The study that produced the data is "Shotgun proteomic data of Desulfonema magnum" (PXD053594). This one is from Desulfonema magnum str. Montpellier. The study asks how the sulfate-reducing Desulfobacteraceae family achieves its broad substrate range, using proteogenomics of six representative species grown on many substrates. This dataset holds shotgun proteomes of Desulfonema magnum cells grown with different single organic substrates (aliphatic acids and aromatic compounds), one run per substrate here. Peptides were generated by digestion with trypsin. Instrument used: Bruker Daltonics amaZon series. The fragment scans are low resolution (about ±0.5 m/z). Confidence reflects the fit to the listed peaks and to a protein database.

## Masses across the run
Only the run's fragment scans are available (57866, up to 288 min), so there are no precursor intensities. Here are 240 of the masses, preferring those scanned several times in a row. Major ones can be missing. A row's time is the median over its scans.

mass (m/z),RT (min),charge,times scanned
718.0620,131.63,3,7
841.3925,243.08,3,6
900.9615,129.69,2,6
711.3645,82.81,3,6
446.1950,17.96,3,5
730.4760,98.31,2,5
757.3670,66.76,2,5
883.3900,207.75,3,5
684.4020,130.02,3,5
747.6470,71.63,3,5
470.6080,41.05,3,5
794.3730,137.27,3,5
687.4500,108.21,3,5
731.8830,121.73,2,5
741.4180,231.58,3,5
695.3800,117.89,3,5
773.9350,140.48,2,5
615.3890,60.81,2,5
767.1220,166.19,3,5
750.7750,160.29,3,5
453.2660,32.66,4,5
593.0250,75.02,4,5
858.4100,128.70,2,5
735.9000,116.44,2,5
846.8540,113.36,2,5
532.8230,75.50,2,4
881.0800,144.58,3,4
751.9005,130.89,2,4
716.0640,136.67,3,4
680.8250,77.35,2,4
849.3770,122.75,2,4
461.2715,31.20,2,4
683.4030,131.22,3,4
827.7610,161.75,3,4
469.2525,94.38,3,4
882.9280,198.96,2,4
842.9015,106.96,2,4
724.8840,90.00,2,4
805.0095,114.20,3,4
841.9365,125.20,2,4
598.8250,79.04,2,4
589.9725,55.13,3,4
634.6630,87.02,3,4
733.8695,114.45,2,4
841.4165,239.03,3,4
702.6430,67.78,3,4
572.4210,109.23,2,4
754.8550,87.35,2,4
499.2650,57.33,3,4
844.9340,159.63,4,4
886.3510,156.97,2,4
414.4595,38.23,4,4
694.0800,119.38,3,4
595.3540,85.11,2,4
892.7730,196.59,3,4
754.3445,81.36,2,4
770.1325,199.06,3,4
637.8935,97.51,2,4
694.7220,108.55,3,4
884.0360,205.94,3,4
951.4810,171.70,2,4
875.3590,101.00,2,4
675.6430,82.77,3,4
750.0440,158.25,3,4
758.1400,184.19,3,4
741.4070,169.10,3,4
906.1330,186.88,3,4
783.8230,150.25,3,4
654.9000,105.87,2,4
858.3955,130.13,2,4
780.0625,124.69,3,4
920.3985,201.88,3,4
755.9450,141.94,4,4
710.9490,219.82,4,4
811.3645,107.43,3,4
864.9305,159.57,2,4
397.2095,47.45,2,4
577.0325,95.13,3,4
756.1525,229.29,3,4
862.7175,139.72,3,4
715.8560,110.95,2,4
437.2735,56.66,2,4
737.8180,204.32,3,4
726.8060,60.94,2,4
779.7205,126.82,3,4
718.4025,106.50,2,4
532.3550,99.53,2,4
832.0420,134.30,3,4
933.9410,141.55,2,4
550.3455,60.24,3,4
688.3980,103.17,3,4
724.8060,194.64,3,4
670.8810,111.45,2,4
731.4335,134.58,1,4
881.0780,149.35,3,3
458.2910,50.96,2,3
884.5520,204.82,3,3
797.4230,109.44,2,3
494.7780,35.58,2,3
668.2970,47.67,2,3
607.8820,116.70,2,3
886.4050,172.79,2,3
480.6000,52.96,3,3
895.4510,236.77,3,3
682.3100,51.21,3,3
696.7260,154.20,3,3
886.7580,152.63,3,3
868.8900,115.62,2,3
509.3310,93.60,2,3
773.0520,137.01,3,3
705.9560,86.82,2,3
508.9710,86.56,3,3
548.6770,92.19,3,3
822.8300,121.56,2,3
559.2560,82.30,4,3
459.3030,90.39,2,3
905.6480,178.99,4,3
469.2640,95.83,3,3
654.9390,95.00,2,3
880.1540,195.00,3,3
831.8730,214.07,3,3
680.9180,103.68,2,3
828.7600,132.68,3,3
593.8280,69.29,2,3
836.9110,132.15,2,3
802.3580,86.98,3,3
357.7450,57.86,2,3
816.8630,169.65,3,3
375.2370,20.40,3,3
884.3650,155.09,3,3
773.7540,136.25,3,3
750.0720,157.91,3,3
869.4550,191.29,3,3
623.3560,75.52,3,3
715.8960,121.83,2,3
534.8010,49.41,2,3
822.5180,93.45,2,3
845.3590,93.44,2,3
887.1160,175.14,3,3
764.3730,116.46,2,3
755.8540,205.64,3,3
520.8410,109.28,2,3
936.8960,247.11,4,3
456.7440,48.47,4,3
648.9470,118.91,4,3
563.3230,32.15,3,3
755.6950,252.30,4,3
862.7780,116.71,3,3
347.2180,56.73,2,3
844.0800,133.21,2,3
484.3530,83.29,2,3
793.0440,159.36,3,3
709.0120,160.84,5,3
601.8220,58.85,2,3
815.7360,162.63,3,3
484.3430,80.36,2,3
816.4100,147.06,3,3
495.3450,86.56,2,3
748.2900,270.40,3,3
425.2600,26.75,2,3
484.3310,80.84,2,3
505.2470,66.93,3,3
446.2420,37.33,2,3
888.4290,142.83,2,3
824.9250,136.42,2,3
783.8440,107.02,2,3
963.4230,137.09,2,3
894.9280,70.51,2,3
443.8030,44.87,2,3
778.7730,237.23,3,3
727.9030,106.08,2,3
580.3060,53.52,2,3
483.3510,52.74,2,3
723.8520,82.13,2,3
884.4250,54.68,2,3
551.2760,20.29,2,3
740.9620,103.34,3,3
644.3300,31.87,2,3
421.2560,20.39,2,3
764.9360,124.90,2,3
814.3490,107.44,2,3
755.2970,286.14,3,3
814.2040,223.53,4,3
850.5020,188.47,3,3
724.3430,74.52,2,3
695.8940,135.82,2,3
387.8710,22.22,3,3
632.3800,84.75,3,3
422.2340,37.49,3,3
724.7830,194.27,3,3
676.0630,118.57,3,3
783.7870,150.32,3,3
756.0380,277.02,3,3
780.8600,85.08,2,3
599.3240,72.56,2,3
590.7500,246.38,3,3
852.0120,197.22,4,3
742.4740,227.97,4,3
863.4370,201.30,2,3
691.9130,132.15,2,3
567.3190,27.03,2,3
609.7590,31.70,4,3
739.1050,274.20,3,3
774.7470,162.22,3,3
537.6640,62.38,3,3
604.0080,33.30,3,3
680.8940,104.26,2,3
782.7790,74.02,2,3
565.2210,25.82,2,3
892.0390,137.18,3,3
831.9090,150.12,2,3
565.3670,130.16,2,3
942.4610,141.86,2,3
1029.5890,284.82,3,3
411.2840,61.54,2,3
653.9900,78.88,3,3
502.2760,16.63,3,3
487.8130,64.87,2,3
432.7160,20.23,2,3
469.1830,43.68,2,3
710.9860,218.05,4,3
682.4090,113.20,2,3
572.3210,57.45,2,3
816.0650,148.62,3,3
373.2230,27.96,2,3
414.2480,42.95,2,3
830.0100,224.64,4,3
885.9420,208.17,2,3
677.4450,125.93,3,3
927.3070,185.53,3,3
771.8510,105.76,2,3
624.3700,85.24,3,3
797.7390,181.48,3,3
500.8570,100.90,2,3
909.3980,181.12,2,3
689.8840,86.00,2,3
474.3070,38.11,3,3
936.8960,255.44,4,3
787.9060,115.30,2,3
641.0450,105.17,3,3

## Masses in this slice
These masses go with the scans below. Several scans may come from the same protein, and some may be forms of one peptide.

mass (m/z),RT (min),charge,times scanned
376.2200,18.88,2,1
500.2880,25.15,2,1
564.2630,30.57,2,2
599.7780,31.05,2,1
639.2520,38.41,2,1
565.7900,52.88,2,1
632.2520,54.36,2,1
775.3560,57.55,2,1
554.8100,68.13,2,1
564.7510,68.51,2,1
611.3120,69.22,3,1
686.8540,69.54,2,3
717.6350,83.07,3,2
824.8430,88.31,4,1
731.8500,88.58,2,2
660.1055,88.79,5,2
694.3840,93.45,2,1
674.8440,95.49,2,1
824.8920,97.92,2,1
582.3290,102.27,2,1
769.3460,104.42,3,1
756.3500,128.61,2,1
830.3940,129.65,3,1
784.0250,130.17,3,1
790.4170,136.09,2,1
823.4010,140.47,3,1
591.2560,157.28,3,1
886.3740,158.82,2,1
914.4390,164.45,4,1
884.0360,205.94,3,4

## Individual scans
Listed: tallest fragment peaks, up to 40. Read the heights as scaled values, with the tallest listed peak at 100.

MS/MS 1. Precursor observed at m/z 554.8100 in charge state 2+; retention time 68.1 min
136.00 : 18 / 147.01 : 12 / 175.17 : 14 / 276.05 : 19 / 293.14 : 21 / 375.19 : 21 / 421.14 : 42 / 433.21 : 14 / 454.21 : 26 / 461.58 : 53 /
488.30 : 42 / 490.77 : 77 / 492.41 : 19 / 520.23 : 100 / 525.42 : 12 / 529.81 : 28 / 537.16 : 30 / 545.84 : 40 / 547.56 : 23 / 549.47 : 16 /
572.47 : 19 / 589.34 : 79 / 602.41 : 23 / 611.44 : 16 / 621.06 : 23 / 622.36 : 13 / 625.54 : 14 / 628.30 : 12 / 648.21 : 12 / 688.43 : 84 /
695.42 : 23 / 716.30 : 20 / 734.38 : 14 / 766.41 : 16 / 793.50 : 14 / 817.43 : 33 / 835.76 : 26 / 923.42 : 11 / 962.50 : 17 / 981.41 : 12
Ion assignments: 147.01 is y1 +K, 276.05 is y2 +E, 375.19 is y3 +V, 488.30 is y4 +I, 589.34 is y5 +T, 688.43 is y6 +V, 817.43 is y7 +E, 490.77 is y8^2+ +Y, 421.14 is b4, 520.23 is b5 +V, 734.38 is b7 +TI, 962.50 is b9 +VE, 716.30 is b7-H2O, 545.84 is parent-H2O^2+, 136.00 is immonium Y
Sequence: AGYEVTIVEK
Assignment confidence: 0.99
Source protein: Quinone interacting membrane bound oxidoreductase, subunit B (qmoB, A0A975BTP3)

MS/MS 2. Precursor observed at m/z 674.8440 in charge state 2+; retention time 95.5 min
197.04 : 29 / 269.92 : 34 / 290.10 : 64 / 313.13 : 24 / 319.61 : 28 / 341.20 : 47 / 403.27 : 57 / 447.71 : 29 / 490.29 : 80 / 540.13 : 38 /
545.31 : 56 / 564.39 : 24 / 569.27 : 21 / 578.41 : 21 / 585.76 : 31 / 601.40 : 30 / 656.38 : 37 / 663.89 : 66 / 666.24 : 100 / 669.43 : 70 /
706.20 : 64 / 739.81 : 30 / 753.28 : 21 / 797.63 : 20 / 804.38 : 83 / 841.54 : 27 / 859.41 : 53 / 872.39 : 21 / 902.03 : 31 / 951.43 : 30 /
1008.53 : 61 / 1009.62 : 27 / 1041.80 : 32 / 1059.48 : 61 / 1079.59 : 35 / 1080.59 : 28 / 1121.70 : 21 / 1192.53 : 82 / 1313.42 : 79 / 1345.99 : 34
Ion assignments: 290.10 is y2 +DR, 403.27 is y3 +L, 490.29 is y4 +S, 804.38 is y7 +ENA, 951.43 is y8 +F, 1008.53 is y9 +G, 1079.59 is y10 +A, 540.13 is y10^2+, 1192.53 is y11 +I, 341.20 is b4, 545.31 is b6 +GF, 859.41 is b9 +ENA, 1059.48 is b11 +SL, 841.54 is b9-H2O, 313.13 is a4, 1009.62 is y9 13C, 1080.59 is y10 13C
Sequence: GVIAGFENASLDR
Assignment confidence: 0.99
Source protein: 6-oxocyclohex-1-ene-1-carbonyl-CoA hydratase (oah, A0A975BRH0)

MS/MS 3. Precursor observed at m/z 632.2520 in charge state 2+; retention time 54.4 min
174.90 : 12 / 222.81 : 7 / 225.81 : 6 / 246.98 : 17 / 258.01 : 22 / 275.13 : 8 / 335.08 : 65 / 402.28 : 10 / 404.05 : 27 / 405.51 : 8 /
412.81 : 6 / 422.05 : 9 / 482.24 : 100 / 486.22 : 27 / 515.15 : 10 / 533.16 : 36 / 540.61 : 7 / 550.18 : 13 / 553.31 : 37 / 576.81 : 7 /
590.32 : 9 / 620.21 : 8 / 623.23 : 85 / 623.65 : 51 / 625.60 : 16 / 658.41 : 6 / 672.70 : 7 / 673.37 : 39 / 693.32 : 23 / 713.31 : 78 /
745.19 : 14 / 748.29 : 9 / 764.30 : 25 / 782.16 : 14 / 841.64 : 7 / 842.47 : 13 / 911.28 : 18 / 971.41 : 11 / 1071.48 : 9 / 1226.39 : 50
Ion assignments: 174.90 is y1 +R, 335.08 is y2 +C(+57.02), 482.24 is y3 +F, 553.31 is y4 +A, 713.31 is y5 +C(+57.02), 842.47 is y6 +E, 971.41 is y7 +E, 486.22 is y7^2+, 422.05 is b3 +EYE, 782.16 is b6 +EC(+57.02)A, 412.81 is y6-H2O^2+, 275.13 is b2-H2O, 404.05 is b3-H2O, 533.16 is b4-H2O, 693.32 is b5-H2O, 764.30 is b6-H2O, 911.28 is b7-H2O, 1071.48 is b8-H2O, 623.23 is parent-H2O^2+
Sequence: EYEEC(+57.02)AFC(+57.02)R
Assignment confidence: 0.99
Source protein: 4Fe-4S ferredoxin (bamC, A0A975BSD0)

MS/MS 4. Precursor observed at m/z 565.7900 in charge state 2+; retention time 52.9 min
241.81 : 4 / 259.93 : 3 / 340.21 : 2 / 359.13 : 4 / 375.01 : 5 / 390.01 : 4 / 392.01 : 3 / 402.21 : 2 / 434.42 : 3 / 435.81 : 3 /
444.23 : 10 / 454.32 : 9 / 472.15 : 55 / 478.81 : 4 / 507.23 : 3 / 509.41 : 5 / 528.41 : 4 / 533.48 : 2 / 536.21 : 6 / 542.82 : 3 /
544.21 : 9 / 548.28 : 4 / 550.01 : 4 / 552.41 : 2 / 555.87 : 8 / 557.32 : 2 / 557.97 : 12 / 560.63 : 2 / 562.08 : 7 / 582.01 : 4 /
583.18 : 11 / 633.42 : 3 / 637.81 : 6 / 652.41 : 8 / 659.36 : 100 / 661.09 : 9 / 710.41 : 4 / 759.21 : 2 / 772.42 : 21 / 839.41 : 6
Ion assignments: 402.21 is y4, 659.36 is y6 +PC(+57.02), 772.42 is y7 +I, 259.93 is b3 +SGD, 359.13 is b4 +V, 472.15 is b5 +I, 544.21 is y5-H2O, 454.32 is b5-H2O, 444.23 is a5
Sequence: SGDVIPC(+57.02)PTGK
Assignment confidence: 0.99
Source protein: DUF1566 (dnm_003270, A0A975BFH1)

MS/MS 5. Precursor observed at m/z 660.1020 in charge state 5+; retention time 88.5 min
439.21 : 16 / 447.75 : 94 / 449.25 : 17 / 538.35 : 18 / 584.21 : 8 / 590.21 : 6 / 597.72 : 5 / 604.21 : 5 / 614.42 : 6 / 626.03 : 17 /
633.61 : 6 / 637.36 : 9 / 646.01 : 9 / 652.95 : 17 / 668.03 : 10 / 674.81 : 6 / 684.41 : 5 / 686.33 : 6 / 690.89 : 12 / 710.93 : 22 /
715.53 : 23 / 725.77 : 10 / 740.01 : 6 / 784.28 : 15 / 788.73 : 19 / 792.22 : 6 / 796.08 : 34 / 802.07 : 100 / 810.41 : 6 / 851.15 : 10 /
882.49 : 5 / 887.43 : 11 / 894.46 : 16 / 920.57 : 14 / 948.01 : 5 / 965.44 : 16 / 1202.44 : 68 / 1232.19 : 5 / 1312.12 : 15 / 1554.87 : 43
Ion assignments: 439.21 is y3 +YEK, 538.35 is y4 +V, 637.36 is y5 +V, 894.46 is y7 +PC(+57.02), 447.75 is y7^2+, 965.44 is y8 +A, 684.41 is y12^2+, 725.77 is b12^2+, 1202.44 is b21^2+, 802.07 is b21^3+, 887.43 is b23^3+ +PC(+57.02), 920.57 is b24^3+ +V, 584.21 is b5-NH3
Sequence: DNENKDHMLHTDVHWGTDADAPC(+57.02)VVYEK
Assignment confidence: 0.90
Source protein: 6-oxocyclohex-1-ene-1-carbonyl-CoA hydratase (oah, A0A975BRH0)

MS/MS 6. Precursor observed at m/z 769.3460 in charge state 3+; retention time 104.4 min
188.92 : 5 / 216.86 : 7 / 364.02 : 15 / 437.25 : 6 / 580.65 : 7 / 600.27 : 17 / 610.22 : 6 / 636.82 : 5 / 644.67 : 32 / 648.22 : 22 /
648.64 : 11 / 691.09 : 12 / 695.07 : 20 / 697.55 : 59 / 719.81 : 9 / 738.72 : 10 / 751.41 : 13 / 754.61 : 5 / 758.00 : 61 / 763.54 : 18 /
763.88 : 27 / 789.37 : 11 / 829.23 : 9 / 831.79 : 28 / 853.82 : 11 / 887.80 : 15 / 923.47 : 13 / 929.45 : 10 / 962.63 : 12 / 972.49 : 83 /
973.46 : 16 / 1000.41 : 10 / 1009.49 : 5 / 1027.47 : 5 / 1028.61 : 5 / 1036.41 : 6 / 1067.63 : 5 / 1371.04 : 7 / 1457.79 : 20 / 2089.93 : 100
Ion assignments: 437.25 is y3 +FDR, 600.27 is y4 +Y, 580.65 is y9^2+, 644.67 is y10^2+ +Q, 831.79 is y13^2+ +EED, 887.80 is y14^2+ +L, 923.47 is y15^2+ +A, 648.64 is y16^3+ +P, 2089.93 is y17 +F, 697.55 is y17^3+, 216.86 is b2 +SE, 364.02 is b3 +F, 695.07 is b12^2+, 738.72 is b13^2+ +S, 789.37 is b14^2+ +T, 853.82 is b15^2+ +E, 758.00 is y12-H2O^2+, 1036.41 is y17-H2O^2+, 188.92 is a2, 763.54 is parent-H2O^3+
Sequence: SEFPALEEDQKDSTEYFDR
Assignment confidence: 0.99
Source protein: Quinone interacting membrane bound oxidoreductase, subunit B (qmoB, A0A975BTP3)

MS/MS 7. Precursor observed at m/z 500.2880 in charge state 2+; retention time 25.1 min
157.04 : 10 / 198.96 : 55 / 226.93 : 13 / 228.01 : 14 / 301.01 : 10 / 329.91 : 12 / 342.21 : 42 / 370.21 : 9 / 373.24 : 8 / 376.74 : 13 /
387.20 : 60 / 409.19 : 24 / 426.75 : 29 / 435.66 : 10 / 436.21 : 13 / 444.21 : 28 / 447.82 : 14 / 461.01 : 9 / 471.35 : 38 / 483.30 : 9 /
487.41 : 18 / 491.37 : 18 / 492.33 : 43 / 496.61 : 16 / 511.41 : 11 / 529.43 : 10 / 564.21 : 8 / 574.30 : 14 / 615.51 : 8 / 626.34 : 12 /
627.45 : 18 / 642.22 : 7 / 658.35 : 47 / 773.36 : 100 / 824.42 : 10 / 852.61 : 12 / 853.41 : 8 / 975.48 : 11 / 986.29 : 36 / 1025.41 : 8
Ion assignments: 373.24 is y3 +PKE, 529.43 is y4 +R, 658.35 is y5 +E, 329.91 is y5^2+, 773.36 is y6 +D, 387.20 is y6^2+, 342.21 is b3 +IID, 471.35 is b4 +E, 627.45 is b5 +R, 852.61 is b7 +PK, 426.75 is b7^2+, 198.96 is a2, 491.37 is parent-H2O^2+
Sequence: IIDERPKE
Assignment confidence: 0.99
Source protein: Phenylacetate-coenzyme A ligase (dnm_055680, A0A975BPV6)

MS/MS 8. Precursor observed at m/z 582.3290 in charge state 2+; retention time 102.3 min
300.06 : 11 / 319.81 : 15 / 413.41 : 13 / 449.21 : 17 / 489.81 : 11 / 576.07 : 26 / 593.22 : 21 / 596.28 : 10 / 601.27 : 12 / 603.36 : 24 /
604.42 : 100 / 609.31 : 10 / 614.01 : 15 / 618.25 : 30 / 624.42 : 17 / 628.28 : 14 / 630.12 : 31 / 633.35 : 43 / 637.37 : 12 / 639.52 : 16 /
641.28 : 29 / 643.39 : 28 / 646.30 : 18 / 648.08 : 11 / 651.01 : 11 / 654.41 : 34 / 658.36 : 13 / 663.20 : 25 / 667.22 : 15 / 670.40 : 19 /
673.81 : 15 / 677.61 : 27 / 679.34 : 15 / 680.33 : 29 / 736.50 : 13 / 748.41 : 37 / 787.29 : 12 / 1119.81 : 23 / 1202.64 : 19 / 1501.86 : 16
Ion assignments: 604.42 is y5, 300.06 is b3 +GEL, 413.41 is b4 +I, 748.41 is b7 +FTS, 643.39 is b6-H2O, 633.35 is a6
Sequence: GELIFTSLQR
Assignment confidence: 0.90
Source protein: Phenylacetate-coenzyme A ligase (dnm_055680, A0A975BPV6)

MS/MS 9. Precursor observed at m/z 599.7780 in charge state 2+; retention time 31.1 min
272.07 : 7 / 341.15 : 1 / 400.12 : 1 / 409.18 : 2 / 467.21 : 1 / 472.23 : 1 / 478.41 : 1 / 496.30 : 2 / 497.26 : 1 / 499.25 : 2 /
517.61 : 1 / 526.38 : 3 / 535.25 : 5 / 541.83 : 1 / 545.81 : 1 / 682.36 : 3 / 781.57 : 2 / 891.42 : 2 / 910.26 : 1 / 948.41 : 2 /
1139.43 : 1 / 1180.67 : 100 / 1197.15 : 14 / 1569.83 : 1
Ion assignments: 272.07 is y2 +PR, 409.18 is y3 +H, 682.36 is y5 +WS, 535.25 is y8^2+ +QC(+57.02)V, 526.38 is y8-H2O^2+, 400.12 is b3-H2O, 499.25 is b4-H2O
Sequence: EQC(+57.02)VWSHPR
Assignment confidence: 0.90
Source protein: Quinone interacting membrane bound oxidoreductase, subunit B (qmoB, A0A975BTP3)

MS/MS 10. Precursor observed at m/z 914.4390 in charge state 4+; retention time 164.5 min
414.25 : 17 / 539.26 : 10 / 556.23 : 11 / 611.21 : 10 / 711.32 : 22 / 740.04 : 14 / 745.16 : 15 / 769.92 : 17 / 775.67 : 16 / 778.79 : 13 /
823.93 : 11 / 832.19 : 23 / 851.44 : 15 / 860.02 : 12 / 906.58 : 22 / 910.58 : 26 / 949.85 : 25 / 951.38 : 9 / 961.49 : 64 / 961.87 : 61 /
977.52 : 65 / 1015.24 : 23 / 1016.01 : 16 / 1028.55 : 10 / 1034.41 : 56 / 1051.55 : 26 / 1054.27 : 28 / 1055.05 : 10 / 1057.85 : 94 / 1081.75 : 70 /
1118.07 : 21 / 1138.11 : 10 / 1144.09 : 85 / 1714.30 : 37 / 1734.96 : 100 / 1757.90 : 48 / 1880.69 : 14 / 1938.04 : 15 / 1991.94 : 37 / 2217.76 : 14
Ion assignments: 611.21 is y12^2+, 1757.90 is y17, 1991.94 is y19 +AY, 778.79 is y22^3+ +VQN, 977.52 is y27^3+, 1015.24 is y28^3+ +I, 1057.85 is y30^3+ +AG, 1714.30 is y32^2+ +WA, 414.25 is b3 +NLW, 556.23 is b5 +AA, 711.32 is b13^2+, 775.67 is b14^2+ +Q, 1734.96 is b16 +NA, 949.85 is b17^2+ +Y, 1144.09 is b21^2+, 539.26 is b5-NH3, 1938.04 is b18-NH3
Sequence: NLWAAGIRPDDIVQNAYGYGLFTGGMGFHEGATR
Assignment confidence: 0.90
Source protein: Phenylacetate-coenzyme A ligase (dnm_055680, A0A975BPV6)

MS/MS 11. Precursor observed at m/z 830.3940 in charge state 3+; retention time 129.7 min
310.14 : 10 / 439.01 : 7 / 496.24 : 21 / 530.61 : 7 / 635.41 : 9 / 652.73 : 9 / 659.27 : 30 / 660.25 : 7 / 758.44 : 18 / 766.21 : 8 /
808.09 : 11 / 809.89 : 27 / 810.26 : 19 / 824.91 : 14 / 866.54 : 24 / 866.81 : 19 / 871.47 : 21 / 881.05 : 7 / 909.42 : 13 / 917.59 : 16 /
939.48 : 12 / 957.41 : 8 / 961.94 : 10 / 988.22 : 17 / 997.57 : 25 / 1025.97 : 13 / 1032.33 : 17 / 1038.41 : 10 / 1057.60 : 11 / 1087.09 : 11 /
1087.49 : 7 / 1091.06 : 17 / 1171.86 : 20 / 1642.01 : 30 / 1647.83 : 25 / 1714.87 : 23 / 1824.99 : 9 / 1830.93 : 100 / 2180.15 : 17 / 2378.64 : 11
Ion assignments: 310.14 is y2 +YK, 496.24 is y4 +GE, 659.27 is y5 +Y, 758.44 is y6 +V, 871.47 is y7 +I, 1057.60 is y9 +GE, 809.89 is b14^2+, 866.54 is b15^2+ +I, 1830.93 is b16 +V, 997.57 is b17^2+ +Y, 1025.97 is b18^2+ +G, 2180.15 is b19 +E, 1171.86 is b20^2+ +Y, 1714.87 is b15-NH3, 660.25 is y5 13C
Sequence: NPMIITDKYIQDGEIVYGEYK
Assignment confidence: 0.90
Source protein: 6-oxocyclohex-1-ene-1-carbonyl-CoA hydratase (oah, A0A975BRH0)

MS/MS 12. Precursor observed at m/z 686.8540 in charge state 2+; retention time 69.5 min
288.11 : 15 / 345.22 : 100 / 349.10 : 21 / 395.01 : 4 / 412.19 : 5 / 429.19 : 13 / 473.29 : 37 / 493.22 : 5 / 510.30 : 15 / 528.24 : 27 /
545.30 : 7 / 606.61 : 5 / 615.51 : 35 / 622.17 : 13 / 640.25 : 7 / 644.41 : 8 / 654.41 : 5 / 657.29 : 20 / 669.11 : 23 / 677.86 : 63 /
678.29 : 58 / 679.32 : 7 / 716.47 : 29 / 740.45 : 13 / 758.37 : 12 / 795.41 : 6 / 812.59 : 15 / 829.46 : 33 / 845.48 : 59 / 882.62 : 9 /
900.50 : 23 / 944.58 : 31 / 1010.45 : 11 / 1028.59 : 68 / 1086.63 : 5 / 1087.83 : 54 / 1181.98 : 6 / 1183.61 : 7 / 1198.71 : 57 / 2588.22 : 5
Ion assignments: 288.11 is y2 +LR, 345.22 is y3 +G, 473.29 is y4 +Q, 615.51 is y6 +AA, 716.47 is y7 +T, 845.48 is y8 +E, 944.58 is y9 +V, 429.19 is b5, 528.24 is b6 +V, 657.29 is b7 +E, 758.37 is b8 +T, 829.46 is b9 +A, 900.50 is b10 +A, 1028.59 is b11 +Q, 1198.71 is b13 +GL, 412.19 is b5-NH3, 510.30 is b6-H2O, 640.25 is b7-NH3, 740.45 is b8-H2O, 1010.45 is b11-H2O, 677.86 is parent-H2O^2+
Sequence: AATNAVETAAQGLR
Assignment confidence: 0.99
Source protein: Dodecin domain-containing protein (dnm_095250, A0A975BX52)

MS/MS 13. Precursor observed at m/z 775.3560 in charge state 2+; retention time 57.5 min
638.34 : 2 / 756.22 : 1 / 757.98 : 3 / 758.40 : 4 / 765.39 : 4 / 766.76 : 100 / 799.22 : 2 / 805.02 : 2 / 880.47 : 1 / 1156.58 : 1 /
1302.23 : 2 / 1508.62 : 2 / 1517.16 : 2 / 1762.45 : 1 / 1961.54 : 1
Ion assignments: 638.34 is y5, 766.76 is parent-H2O^2+
Sequence: QHELYLQYNEGR
Assignment confidence: 0.60
Source protein: Quinone interacting membrane bound oxidoreductase, subunit B (qmoB, A0A975BTP3), if the peptide is right

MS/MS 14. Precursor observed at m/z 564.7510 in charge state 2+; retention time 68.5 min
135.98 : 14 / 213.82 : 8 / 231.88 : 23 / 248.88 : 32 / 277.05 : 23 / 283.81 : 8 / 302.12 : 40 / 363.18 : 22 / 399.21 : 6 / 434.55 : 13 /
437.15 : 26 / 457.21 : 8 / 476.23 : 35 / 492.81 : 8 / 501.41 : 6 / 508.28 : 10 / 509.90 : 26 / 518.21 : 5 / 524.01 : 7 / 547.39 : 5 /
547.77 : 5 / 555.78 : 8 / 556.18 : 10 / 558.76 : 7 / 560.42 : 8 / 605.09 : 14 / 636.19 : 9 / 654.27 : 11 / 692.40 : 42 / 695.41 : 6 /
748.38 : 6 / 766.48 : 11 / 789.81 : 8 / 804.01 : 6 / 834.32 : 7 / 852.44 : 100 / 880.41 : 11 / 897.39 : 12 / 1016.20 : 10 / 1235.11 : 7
Ion assignments: 231.88 is y2 +GR, 363.18 is y3 +M, 476.23 is y4 +L, 605.09 is y5 +E, 692.40 is y6 +S, 852.44 is y7 +C(+57.02), 508.28 is y8^2+ +Y, 277.05 is b2 +LY, 437.15 is b3 +C(+57.02), 524.01 is b4 +S, 766.48 is b6 +EL, 897.39 is b7 +M, 834.32 is y7-H2O, 748.38 is b6-H2O, 248.88 is a2, 555.78 is parent-H2O^2+, 135.98 is immonium Y
Sequence: LYC(+57.02)SELMGR
Assignment confidence: 0.99
Source protein: Cyclohexane-1-carbonyl-CoA dehydrogenase (acdA3, A0A975BLG8)

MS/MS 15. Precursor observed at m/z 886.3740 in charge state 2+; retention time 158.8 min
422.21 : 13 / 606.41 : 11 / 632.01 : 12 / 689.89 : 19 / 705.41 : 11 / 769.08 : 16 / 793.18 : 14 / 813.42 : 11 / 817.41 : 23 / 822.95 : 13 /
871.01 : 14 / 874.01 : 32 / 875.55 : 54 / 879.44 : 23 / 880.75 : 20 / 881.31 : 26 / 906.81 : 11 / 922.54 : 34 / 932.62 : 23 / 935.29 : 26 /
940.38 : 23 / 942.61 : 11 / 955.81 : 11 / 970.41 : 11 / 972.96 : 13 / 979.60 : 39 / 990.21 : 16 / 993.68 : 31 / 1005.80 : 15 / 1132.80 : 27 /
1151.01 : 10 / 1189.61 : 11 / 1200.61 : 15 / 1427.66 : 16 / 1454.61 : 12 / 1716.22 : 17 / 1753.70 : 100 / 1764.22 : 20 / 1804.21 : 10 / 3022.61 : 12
Ion assignments: 979.60 is y9, 793.18 is b6, 940.38 is b7 +F, 1427.66 is b12, 922.54 is b7-H2O
Sequence: TWNMEMFAEVMGTPK
Assignment confidence: 0.90
Source protein: 6-oxocyclohex-1-ene-1-carbonyl-CoA hydratase (oah, A0A975BRH0)

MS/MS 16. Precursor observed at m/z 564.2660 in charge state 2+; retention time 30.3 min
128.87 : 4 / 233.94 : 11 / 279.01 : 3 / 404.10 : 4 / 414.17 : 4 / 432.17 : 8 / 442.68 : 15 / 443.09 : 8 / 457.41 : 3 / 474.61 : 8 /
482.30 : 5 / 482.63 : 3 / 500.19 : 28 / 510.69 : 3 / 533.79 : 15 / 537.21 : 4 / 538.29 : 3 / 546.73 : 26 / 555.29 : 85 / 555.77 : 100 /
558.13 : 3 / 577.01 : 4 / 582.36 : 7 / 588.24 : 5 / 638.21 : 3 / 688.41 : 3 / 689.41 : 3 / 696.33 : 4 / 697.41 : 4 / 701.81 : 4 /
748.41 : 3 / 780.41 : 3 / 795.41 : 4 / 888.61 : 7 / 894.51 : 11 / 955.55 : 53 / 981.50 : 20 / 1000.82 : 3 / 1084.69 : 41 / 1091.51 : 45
Ion assignments: 233.94 is y2 +SK, 500.19 is y9^2+, 432.17 is b5, 795.41 is b8 +YEA, 894.51 is b9 +V, 981.50 is b10 +S, 414.17 is b5-H2O, 555.29 is parent-H2O^2+
Sequence: AGSTDYEAVSK
Assignment confidence: 0.99
Source protein: Amino acid ABC transporter, substrate-binding protein (dnm_011280, A0A975GKZ2)

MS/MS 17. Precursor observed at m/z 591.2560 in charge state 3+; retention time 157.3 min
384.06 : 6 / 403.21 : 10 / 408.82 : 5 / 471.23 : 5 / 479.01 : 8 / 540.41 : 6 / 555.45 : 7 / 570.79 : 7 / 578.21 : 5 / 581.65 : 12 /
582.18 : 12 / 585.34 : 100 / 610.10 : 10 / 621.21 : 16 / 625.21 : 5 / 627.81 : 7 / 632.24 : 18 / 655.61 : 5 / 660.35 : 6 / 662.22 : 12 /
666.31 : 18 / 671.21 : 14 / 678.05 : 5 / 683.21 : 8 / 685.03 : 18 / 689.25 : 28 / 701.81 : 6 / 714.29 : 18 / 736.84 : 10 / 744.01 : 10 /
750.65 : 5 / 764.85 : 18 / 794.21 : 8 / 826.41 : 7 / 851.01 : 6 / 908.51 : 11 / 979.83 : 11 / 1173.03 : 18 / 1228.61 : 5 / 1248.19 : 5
Ion assignments: 632.24 is y6, 662.22 is b5, 570.79 is b9^2+, 714.29 is b12^2+ +VMG, 764.85 is b13^2+ +T, 585.34 is parent-H2O^3+
Sequence: TWNMEMFAEVMGTPK
Assignment confidence: 0.60
Source protein: 6-oxocyclohex-1-ene-1-carbonyl-CoA hydratase (oah, A0A975BRH0), if the peptide is right

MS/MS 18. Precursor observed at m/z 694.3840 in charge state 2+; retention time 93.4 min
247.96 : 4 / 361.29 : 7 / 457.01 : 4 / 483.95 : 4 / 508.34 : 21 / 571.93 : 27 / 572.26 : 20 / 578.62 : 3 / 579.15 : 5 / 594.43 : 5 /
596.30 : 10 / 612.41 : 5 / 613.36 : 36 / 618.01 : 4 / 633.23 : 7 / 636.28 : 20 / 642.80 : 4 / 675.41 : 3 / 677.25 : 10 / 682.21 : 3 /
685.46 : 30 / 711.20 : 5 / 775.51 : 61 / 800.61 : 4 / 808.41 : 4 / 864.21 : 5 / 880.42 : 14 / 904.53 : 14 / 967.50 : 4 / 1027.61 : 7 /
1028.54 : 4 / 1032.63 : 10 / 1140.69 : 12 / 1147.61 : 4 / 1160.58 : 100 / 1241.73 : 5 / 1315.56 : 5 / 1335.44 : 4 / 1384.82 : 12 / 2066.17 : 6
Ion assignments: 361.29 is y3 +LTK, 508.34 is y4 +F, 775.51 is y7 +PGI, 904.53 is y8 +E, 1032.63 is y9 +Q, 1160.58 is y10 +Q, 613.36 is b5, 880.42 is b8 +PGI, 1027.61 is b9 +F, 1140.69 is b10 +L, 1241.73 is b11 +T, 571.93 is y10-H2O^2+, 596.30 is b5-NH3, 685.46 is parent-H2O^2+, 1028.54 is b9 13C
Sequence: NIQQEPGIFLTK
Assignment confidence: 0.99
Source protein: Quinone interacting membrane bound oxidoreductase, subunit B (qmoB, A0A975BTP3)

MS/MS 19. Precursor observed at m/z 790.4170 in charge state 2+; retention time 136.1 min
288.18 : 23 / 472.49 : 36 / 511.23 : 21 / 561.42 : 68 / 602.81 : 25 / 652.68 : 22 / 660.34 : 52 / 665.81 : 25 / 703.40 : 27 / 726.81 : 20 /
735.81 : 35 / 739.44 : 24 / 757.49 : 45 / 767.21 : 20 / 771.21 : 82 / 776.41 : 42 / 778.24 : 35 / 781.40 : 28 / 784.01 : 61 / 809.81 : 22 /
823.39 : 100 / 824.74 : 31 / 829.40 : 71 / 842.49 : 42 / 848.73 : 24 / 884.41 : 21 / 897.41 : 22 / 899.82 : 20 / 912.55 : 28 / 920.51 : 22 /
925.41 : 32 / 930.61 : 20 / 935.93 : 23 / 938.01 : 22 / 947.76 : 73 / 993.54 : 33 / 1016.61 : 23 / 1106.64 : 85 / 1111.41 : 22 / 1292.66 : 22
Ion assignments: 561.42 is y4, 660.34 is y5 +V, 823.39 is y6 +Y, 993.54 is y8 +GL, 757.49 is b8, 920.51 is b9 +Y, 1106.64 is b11 +VS, 739.44 is b8-H2O, 288.18 is b3 or y2, 1292.66 is y11 or b12, 781.40 is parent-H2O^2+
Sequence: TGEVAEGLYVSWIR
Assignment confidence: 0.99
Source protein: 6-oxocyclohex-1-ene-1-carbonyl-CoA hydratase (oah, A0A975BRH0)

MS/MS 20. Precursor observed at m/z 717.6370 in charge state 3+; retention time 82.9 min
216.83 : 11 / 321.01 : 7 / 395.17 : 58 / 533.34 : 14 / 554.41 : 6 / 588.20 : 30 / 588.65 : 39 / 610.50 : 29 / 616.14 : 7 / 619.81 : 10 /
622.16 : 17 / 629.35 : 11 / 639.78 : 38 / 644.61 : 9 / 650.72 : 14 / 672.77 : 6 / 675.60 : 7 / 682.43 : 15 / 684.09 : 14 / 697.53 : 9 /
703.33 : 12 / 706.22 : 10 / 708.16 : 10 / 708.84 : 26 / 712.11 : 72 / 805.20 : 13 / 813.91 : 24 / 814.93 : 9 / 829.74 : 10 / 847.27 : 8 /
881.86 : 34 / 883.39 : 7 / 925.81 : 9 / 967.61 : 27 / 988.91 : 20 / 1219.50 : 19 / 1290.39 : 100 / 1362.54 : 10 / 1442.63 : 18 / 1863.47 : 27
Ion assignments: 395.17 is y6^2+, 1219.50 is y10, 881.86 is y14^2+, 1863.47 is y15 +T, 622.16 is y15^3+, 967.61 is y16^2+ +A, 684.09 is y17^3+ +D, 216.83 is b2 +TD, 588.65 is b10^2+, 1362.54 is b12 +AD, 988.91 is b17^2+, 672.77 is b12-H2O^2+, 610.50 is y10^2+ or b16-H2O^3+, 639.78 is y16-H2O^3+ or y16-NH3^3+
Sequence: TDATHC(+57.02)MDMIADEAERER
Assignment confidence: 0.90
Source protein: DUF1638 (dnm_035180, A0A975BKP0)

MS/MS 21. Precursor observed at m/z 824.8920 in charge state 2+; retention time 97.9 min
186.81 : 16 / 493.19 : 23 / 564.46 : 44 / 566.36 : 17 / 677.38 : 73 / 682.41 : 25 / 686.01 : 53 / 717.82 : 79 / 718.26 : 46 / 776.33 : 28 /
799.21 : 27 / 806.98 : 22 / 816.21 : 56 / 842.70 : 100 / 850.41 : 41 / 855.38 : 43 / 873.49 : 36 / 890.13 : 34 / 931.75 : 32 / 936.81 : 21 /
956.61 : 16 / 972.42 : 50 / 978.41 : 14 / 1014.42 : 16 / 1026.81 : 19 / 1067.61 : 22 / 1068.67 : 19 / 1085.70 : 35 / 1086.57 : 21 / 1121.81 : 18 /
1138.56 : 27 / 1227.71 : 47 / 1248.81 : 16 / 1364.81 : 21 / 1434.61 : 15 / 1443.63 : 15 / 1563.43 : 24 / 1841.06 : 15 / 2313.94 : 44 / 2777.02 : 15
Ion assignments: 493.19 is y4, 564.46 is y5 +A, 677.38 is y6 +I, 776.33 is y7 +V, 1248.81 is y12, 682.41 is y13^2+ +D, 1434.61 is y14 +A, 717.82 is y14^2+, 873.49 is b9, 972.42 is b10 +V, 1085.70 is b11 +I, 1227.71 is b13 +AA, 855.38 is b9-H2O, 1067.61 is b11-H2O, 1138.56 is b12-H2O, 816.21 is parent-H2O^2+, 1086.57 is b11 13C
Sequence: DVADGTNSLVIAAC(+57.02)SR
Assignment confidence: 0.99
Source protein: Quinone interacting membrane bound oxidoreductase, subunit B (qmoB, A0A975BTP3)

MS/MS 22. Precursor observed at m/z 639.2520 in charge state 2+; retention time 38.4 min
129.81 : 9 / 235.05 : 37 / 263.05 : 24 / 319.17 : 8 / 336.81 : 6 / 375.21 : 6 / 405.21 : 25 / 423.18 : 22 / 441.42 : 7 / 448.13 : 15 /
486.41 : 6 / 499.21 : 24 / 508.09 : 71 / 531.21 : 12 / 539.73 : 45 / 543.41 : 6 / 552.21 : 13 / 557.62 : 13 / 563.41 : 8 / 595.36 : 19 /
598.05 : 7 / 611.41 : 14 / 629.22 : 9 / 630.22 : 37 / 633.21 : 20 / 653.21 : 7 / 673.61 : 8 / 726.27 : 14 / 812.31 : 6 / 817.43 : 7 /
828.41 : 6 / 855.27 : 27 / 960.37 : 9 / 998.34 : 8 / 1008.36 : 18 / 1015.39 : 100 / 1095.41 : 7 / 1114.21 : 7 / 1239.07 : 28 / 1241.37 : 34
Ion assignments: 319.17 is y3 +DGK, 448.13 is y4 +E, 611.41 is y5 +Y, 726.27 is y6 +D, 855.27 is y7 +E, 1015.39 is y8 +C(+57.02), 508.09 is y8^2+, 557.62 is y9^2+ +V, 263.05 is b2 +YV, 423.18 is b3 +C(+57.02), 552.21 is b4 +E, 998.34 is y8-NH3, 499.21 is y8-H2O^2+, 405.21 is b3-H2O, 812.31 is b6-H2O, 235.05 is a2, 630.22 is parent-H2O^2+
Sequence: YVC(+57.02)EDYEDGK
Assignment confidence: 0.99
Source protein: Quinone interacting membrane bound oxidoreductase, subunit B (qmoB, A0A975BTP3)

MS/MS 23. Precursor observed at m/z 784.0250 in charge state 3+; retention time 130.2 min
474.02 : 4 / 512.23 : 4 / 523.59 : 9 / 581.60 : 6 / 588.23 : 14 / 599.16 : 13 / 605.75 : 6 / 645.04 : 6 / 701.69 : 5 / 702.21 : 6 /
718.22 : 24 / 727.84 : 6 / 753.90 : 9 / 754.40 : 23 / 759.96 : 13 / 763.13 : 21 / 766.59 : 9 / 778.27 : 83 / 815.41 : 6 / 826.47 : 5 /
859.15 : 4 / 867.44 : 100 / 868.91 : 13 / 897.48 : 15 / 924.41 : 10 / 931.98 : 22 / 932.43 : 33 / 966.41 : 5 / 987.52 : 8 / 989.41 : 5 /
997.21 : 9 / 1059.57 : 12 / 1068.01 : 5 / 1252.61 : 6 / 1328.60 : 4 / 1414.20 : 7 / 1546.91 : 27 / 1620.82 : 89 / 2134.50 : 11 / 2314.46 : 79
Ion assignments: 645.04 is y10^2+, 718.22 is y11^2+ +F, 753.90 is y12^2+ +A, 1620.82 is y13 +N, 867.44 is y14^2+ +L, 932.43 is y15^2+ +E, 989.41 is b16^2+, 599.16 is b5-H2O, 826.47 is b7-H2O, 897.48 is b8-H2O, 523.59 is y8^2+ or b9-NH3^2+, 588.23 is y9^2+ or b10^2+, 778.27 is parent-H2O^3+
Sequence: ETEQELNAFIEEWKETPEK
Assignment confidence: 0.99
Source protein: Uncharacterized protein (dnm_019450, A0A975BIG6)

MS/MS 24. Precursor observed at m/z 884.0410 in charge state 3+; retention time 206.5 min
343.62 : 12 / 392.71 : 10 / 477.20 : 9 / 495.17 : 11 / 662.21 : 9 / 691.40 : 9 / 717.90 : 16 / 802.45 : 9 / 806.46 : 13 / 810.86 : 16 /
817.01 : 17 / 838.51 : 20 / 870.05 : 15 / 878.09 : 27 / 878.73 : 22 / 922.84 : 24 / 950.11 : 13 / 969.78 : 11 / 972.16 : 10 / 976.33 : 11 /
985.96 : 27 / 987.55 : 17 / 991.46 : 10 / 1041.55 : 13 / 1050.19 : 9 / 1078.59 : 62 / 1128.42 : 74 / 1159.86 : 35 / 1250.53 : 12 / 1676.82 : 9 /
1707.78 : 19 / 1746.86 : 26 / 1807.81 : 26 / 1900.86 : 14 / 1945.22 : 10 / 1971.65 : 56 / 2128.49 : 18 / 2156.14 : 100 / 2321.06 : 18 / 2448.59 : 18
Ion assignments: 691.40 is y6, 806.46 is y7 +D, 717.90 is y12^2+, 1676.82 is y14 +EL, 1807.81 is y15 +M, 985.96 is y16^2+ +Y, 1050.19 is y17^2+ +Q, 2156.14 is y18 +G, 1078.59 is y18^2+, 1159.86 is y19^2+ +Y, 817.01 is y20^3+ +E, 495.17 is b4, 922.84 is b15^2+, 477.20 is b4-H2O, 662.21 is b6-H2O, 1128.42 is b19-H2O^2+ or b19-NH3^2+, 878.09 is parent-H2O^3+
Sequence: SDEYGQYMELFNHMVDSILAC(+57.02)K
Assignment confidence: 0.90
Source protein: 6-oxocyclohex-1-ene-1-carbonyl-CoA hydratase (oah, A0A975BRH0)

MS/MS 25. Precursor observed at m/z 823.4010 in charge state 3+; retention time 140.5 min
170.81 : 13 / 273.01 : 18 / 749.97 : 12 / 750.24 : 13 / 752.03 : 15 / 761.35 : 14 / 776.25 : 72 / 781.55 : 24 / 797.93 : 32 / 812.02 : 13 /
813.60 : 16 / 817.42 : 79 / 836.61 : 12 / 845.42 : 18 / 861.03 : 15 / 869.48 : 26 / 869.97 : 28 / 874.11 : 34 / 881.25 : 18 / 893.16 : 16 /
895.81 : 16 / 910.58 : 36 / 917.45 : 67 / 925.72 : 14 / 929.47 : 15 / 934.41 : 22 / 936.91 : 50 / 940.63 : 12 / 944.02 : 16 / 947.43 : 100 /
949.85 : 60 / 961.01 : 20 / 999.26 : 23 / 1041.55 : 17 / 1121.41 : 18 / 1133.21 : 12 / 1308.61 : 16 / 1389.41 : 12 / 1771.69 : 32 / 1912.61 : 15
Ion assignments: 947.43 is y11, 776.25 is y17^2+, 869.48 is y18^2+ +W, 925.72 is y19^2+ +L, 917.45 is b8, 1121.41 is b10 +GF, 761.35 is b14^2+, 895.81 is b17^2+ +PTA, 273.01 is y3-H2O, 929.47 is y11-H2O, 817.42 is parent-H2O^3+
Sequence: LC(+57.02)SGEALWGFGLTEPTAGSDAGGSK
Assignment confidence: 0.90
Source protein: Cyclohexane-1-carbonyl-CoA dehydrogenase (acdA3, A0A975BLG8)

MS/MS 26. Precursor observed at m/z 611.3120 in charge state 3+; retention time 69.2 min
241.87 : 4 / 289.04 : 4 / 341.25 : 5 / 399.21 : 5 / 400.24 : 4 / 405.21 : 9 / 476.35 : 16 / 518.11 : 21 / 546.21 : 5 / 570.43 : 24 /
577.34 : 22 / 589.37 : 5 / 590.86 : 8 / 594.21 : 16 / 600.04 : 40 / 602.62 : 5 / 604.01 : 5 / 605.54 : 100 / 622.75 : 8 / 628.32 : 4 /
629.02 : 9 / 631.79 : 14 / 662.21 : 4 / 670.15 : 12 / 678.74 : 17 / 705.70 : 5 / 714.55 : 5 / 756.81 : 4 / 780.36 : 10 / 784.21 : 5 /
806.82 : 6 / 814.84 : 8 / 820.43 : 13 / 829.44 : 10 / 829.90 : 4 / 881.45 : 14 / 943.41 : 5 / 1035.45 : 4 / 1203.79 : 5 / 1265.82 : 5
Ion assignments: 405.21 is y3 +MVR, 476.35 is y4 +A, 577.34 is y5 +T, 1035.45 is y9, 518.11 is y9^2+, 631.79 is y11^2+ +NI, 570.43 is b6, 399.21 is b8^2+ +NI, 628.32 is b12^2+, 678.74 is b13^2+ +T, 714.55 is b14^2+ +A, 780.36 is b15^2+ +M, 829.44 is b16^2+ +V, 622.75 is y11-H2O^2+, 881.45 is b9-NH3, 670.15 is b13-H2O^2+, 820.43 is b16-H2O^2+, 605.54 is parent-H2O^3+
Sequence: GKVDAVNITDNQTAMVR
Assignment confidence: 0.99
Source protein: Methylenetetrahydrofolate reductase (dnm_036670, A0A975BLZ9)

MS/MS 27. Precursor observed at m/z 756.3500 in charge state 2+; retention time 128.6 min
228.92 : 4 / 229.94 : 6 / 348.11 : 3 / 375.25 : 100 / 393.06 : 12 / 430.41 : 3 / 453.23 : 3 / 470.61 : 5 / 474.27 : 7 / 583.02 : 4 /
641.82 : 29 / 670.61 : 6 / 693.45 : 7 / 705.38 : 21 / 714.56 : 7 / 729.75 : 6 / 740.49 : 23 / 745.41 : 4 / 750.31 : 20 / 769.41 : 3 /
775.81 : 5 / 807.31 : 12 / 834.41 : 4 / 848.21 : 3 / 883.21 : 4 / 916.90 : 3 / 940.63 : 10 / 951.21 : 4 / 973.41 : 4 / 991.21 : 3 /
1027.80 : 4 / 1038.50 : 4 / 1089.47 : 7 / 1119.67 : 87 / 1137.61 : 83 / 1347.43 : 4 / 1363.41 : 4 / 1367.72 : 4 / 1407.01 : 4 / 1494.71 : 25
Ion assignments: 375.25 is y3 +PMK, 474.27 is y4 +V, 705.38 is y6 +C(+57.02)A, 1119.67 is y10, 641.82 is y11^2+ +Y, 229.94 is b2 +DN, 393.06 is b3 +Y, 807.31 is b7, 1038.50 is b9 +C(+57.02)A, 1137.61 is b10 +V, 1347.43 is b12-H2O
Sequence: DNYPFGLC(+57.02)AVPMK
Assignment confidence: 0.90
Source protein: Phenylacetate-coenzyme A ligase (dnm_055680, A0A975BPV6)

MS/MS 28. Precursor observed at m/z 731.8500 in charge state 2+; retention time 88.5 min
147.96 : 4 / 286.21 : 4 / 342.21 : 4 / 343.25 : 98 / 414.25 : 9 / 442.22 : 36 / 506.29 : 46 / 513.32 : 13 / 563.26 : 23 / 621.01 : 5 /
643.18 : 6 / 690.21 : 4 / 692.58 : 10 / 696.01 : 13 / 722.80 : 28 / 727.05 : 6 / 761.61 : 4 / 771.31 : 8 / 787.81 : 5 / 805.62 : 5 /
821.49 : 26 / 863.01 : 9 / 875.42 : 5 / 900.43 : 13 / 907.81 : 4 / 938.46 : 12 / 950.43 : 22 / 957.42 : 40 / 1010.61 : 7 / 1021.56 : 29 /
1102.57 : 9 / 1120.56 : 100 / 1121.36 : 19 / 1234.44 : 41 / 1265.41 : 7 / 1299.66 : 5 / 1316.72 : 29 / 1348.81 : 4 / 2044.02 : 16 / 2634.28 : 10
Ion assignments: 506.29 is y4, 563.26 is y5 +G, 692.58 is y6 +E, 821.49 is y7 +E, 950.43 is y8 +E, 1021.56 is y9 +A, 1120.56 is y10 +V, 1234.44 is y12 +GG, 286.21 is b3 +DLG, 442.22 is b5 +GV, 513.32 is b6 +A, 771.31 is b8 +EE, 900.43 is b9 +E, 957.42 is b10 +G, 1316.72 is b13 +YPV, 1299.66 is b13-NH3, 414.25 is a5, 343.25 is y3 or b4, 1102.57 is b11-H2O or y10-H2O, 722.80 is parent-H2O^2+, 1121.36 is y10 13C
Sequence: DLGGVAEEEGYPVK
Assignment confidence: 0.99
Source protein: Quinone interacting membrane bound oxidoreductase, subunit B (qmoB, A0A975BTP3)

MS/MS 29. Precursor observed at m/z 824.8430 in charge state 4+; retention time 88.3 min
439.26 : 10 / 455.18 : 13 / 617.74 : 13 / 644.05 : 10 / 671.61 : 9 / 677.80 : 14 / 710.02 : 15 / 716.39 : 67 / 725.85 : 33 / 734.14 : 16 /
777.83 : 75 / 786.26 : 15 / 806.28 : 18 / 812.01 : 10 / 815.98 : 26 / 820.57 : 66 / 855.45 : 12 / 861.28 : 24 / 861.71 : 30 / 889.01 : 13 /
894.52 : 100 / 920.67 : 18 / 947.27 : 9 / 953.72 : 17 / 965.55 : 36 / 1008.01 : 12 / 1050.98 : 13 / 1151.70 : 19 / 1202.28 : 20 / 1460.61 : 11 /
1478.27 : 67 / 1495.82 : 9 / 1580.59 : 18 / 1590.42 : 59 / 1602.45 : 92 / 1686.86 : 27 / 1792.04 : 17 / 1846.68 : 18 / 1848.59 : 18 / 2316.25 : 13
The same neutral mass as scan 5, at another charge and at about the same time. Recurring here: scan 5's b12^2+, b21^2+, b24^3+, y3, y7 and y8.
Ion assignments: 439.26 is y3 +YEK, 894.52 is y7, 965.55 is y8 +A, 1151.70 is y10 +AD, 806.28 is y14^2+, 861.28 is y22^3+, 716.39 is b6, 617.74 is b10^2+, 725.85 is b12^2+ +TD, 1686.86 is b14 +VH, 644.05 is b16^3+ +WG, 677.80 is b17^3+ +T, 1202.28 is b21^2+, 920.67 is b24^3+ +PC(+57.02)V, 953.72 is b25^3+ +V, 1050.98 is b27^3+ +YE, 455.18 is b4-H2O, 855.45 is y22-H2O^3+ or y22-NH3^3+, 820.57 is parent-H2O^4+
Sequence: DNENKDHMLHTDVHWGTDADAPC(+57.02)VVYEK
Assignment confidence: 0.99
Source protein: 6-oxocyclohex-1-ene-1-carbonyl-CoA hydratase (oah, A0A975BRH0)

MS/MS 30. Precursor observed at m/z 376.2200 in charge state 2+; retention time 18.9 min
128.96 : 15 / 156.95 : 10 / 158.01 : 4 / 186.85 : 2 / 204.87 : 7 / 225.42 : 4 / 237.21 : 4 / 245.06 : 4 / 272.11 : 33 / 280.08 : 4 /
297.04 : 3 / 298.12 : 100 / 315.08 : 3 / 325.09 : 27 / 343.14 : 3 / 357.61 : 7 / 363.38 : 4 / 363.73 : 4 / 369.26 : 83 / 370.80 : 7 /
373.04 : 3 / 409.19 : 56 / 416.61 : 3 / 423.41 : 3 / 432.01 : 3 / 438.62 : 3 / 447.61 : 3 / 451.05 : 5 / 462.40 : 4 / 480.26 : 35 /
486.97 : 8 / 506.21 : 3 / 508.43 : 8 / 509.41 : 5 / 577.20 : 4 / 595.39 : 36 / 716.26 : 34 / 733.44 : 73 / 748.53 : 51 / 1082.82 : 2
Ion assignments: 272.11 is y2 +PR, 409.19 is y3 +H, 508.43 is y4 +V, 595.39 is y5 +S, 298.12 is y5^2+, 156.95 is b2 +GV, 343.14 is b4 +SV, 480.26 is b5 +H, 325.09 is b4-H2O, 462.40 is b5-H2O, 128.96 is a2
Sequence: GVSVHPR
Assignment confidence: 0.98
Source protein: Quinone interacting membrane bound oxidoreductase, subunit B (qmoB, A0A975BTP3)

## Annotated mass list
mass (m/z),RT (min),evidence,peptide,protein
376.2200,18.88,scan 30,GVSVHPR,qmoB
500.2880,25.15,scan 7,IIDERPKE,Phenylacetate-coenzyme A ligase (A0A975BPV6)
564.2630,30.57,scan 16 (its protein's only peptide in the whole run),AGSTDYEAVSK,"Amino acid ABC transporter, substrate-binding protein (A0A975GKZ2) (rests on one peptide)"
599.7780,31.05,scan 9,EQC(+57.02)VWSHPR,qmoB
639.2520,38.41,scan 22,YVC(+57.02)EDYEDGK,qmoB
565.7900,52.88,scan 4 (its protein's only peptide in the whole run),SGDVIPC(+57.02)PTGK,DUF1566 (A0A975BFH1) (rests on one peptide)
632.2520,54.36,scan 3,EYEEC(+57.02)AFC(+57.02)R,bamC
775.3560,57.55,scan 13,QHELYLQYNEGR (uncertain),"qmoB, if the peptide is right"
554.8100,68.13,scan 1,AGYEVTIVEK,qmoB
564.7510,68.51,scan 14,LYC(+57.02)SELMGR,acdA3
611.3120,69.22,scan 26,GKVDAVNITDNQTAMVR,Methylenetetrahydrofolate reductase (A0A975BLZ9)
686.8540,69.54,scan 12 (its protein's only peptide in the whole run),AATNAVETAAQGLR,Dodecin domain-containing protein (A0A975BX52) (rests on one peptide)
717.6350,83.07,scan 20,TDATHC(+57.02)MDMIADEAERER,DUF1638 (A0A975BKP0)
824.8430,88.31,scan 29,DNENKDHMLHTDVHWGTDADAPC(+57.02)VVYEK,oah
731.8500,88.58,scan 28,DLGGVAEEEGYPVK,qmoB
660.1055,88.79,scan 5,DNENKDHMLHTDVHWGTDADAPC(+57.02)VVYEK,oah
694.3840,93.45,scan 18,NIQQEPGIFLTK,qmoB
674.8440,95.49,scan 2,GVIAGFENASLDR,oah
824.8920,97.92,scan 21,DVADGTNSLVIAAC(+57.02)SR,qmoB
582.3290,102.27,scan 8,GELIFTSLQR,Phenylacetate-coenzyme A ligase (A0A975BPV6)
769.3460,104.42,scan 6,SEFPALEEDQKDSTEYFDR,qmoB
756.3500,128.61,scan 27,DNYPFGLC(+57.02)AVPMK,Phenylacetate-coenzyme A ligase (A0A975BPV6)
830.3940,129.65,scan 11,NPMIITDKYIQDGEIVYGEYK,oah
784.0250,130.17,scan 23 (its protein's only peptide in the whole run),ETEQELNAFIEEWKETPEK,Uncharacterized protein (A0A975BIG6) (rests on one peptide)
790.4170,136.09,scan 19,TGEVAEGLYVSWIR,oah
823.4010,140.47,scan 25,LC(+57.02)SGEALWGFGLTEPTAGSDAGGSK,acdA3
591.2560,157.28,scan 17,TWNMEMFAEVMGTPK (uncertain),"oah, if the peptide is right"
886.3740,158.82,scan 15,TWNMEMFAEVMGTPK,oah
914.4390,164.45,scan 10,NLWAAGIRPDDIVQNAYGYGLFTGGMGFHEGATR,Phenylacetate-coenzyme A ligase (A0A975BPV6)
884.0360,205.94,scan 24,SDEYGQYMELFNHMVDSILAC(+57.02)K,oah

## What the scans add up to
- Scans 1, 6, 9, 18, 21, 22, 28 and 30: 8 peptides of Quinone interacting membrane bound oxidoreductase, subunit B (qmoB, A0A975BTP3). These scans cover residues 23-36, 53-68, 89-116, 169-178, 388-397, 417-428 and 549-555 of its 778 residues. Scan 13 may belong here too.
- Scans 2, 5, 11, 15, 19, 24 and 29: 6 peptides of 6-oxocyclohex-1-ene-1-carbonyl-CoA hydratase (oah, A0A975BRH0). These scans cover residues 9-36, 44-57, 74-86, 118-139, 237-257 and 366-380 of its 381 residues. Scan 17 may belong here too.
- Scans 7, 8, 10 and 27: 4 peptides of Phenylacetate-coenzyme A ligase (dnm_055680, A0A975BPV6). These scans cover residues 70-82, 117-150, 280-289 and 426-433 of its 433 residues.
- Scans 14 and 25: 2 peptides of Cyclohexane-1-carbonyl-CoA dehydrogenase (acdA3, A0A975BLG8). These scans cover residues 114-138 and 324-332 of its 382 residues.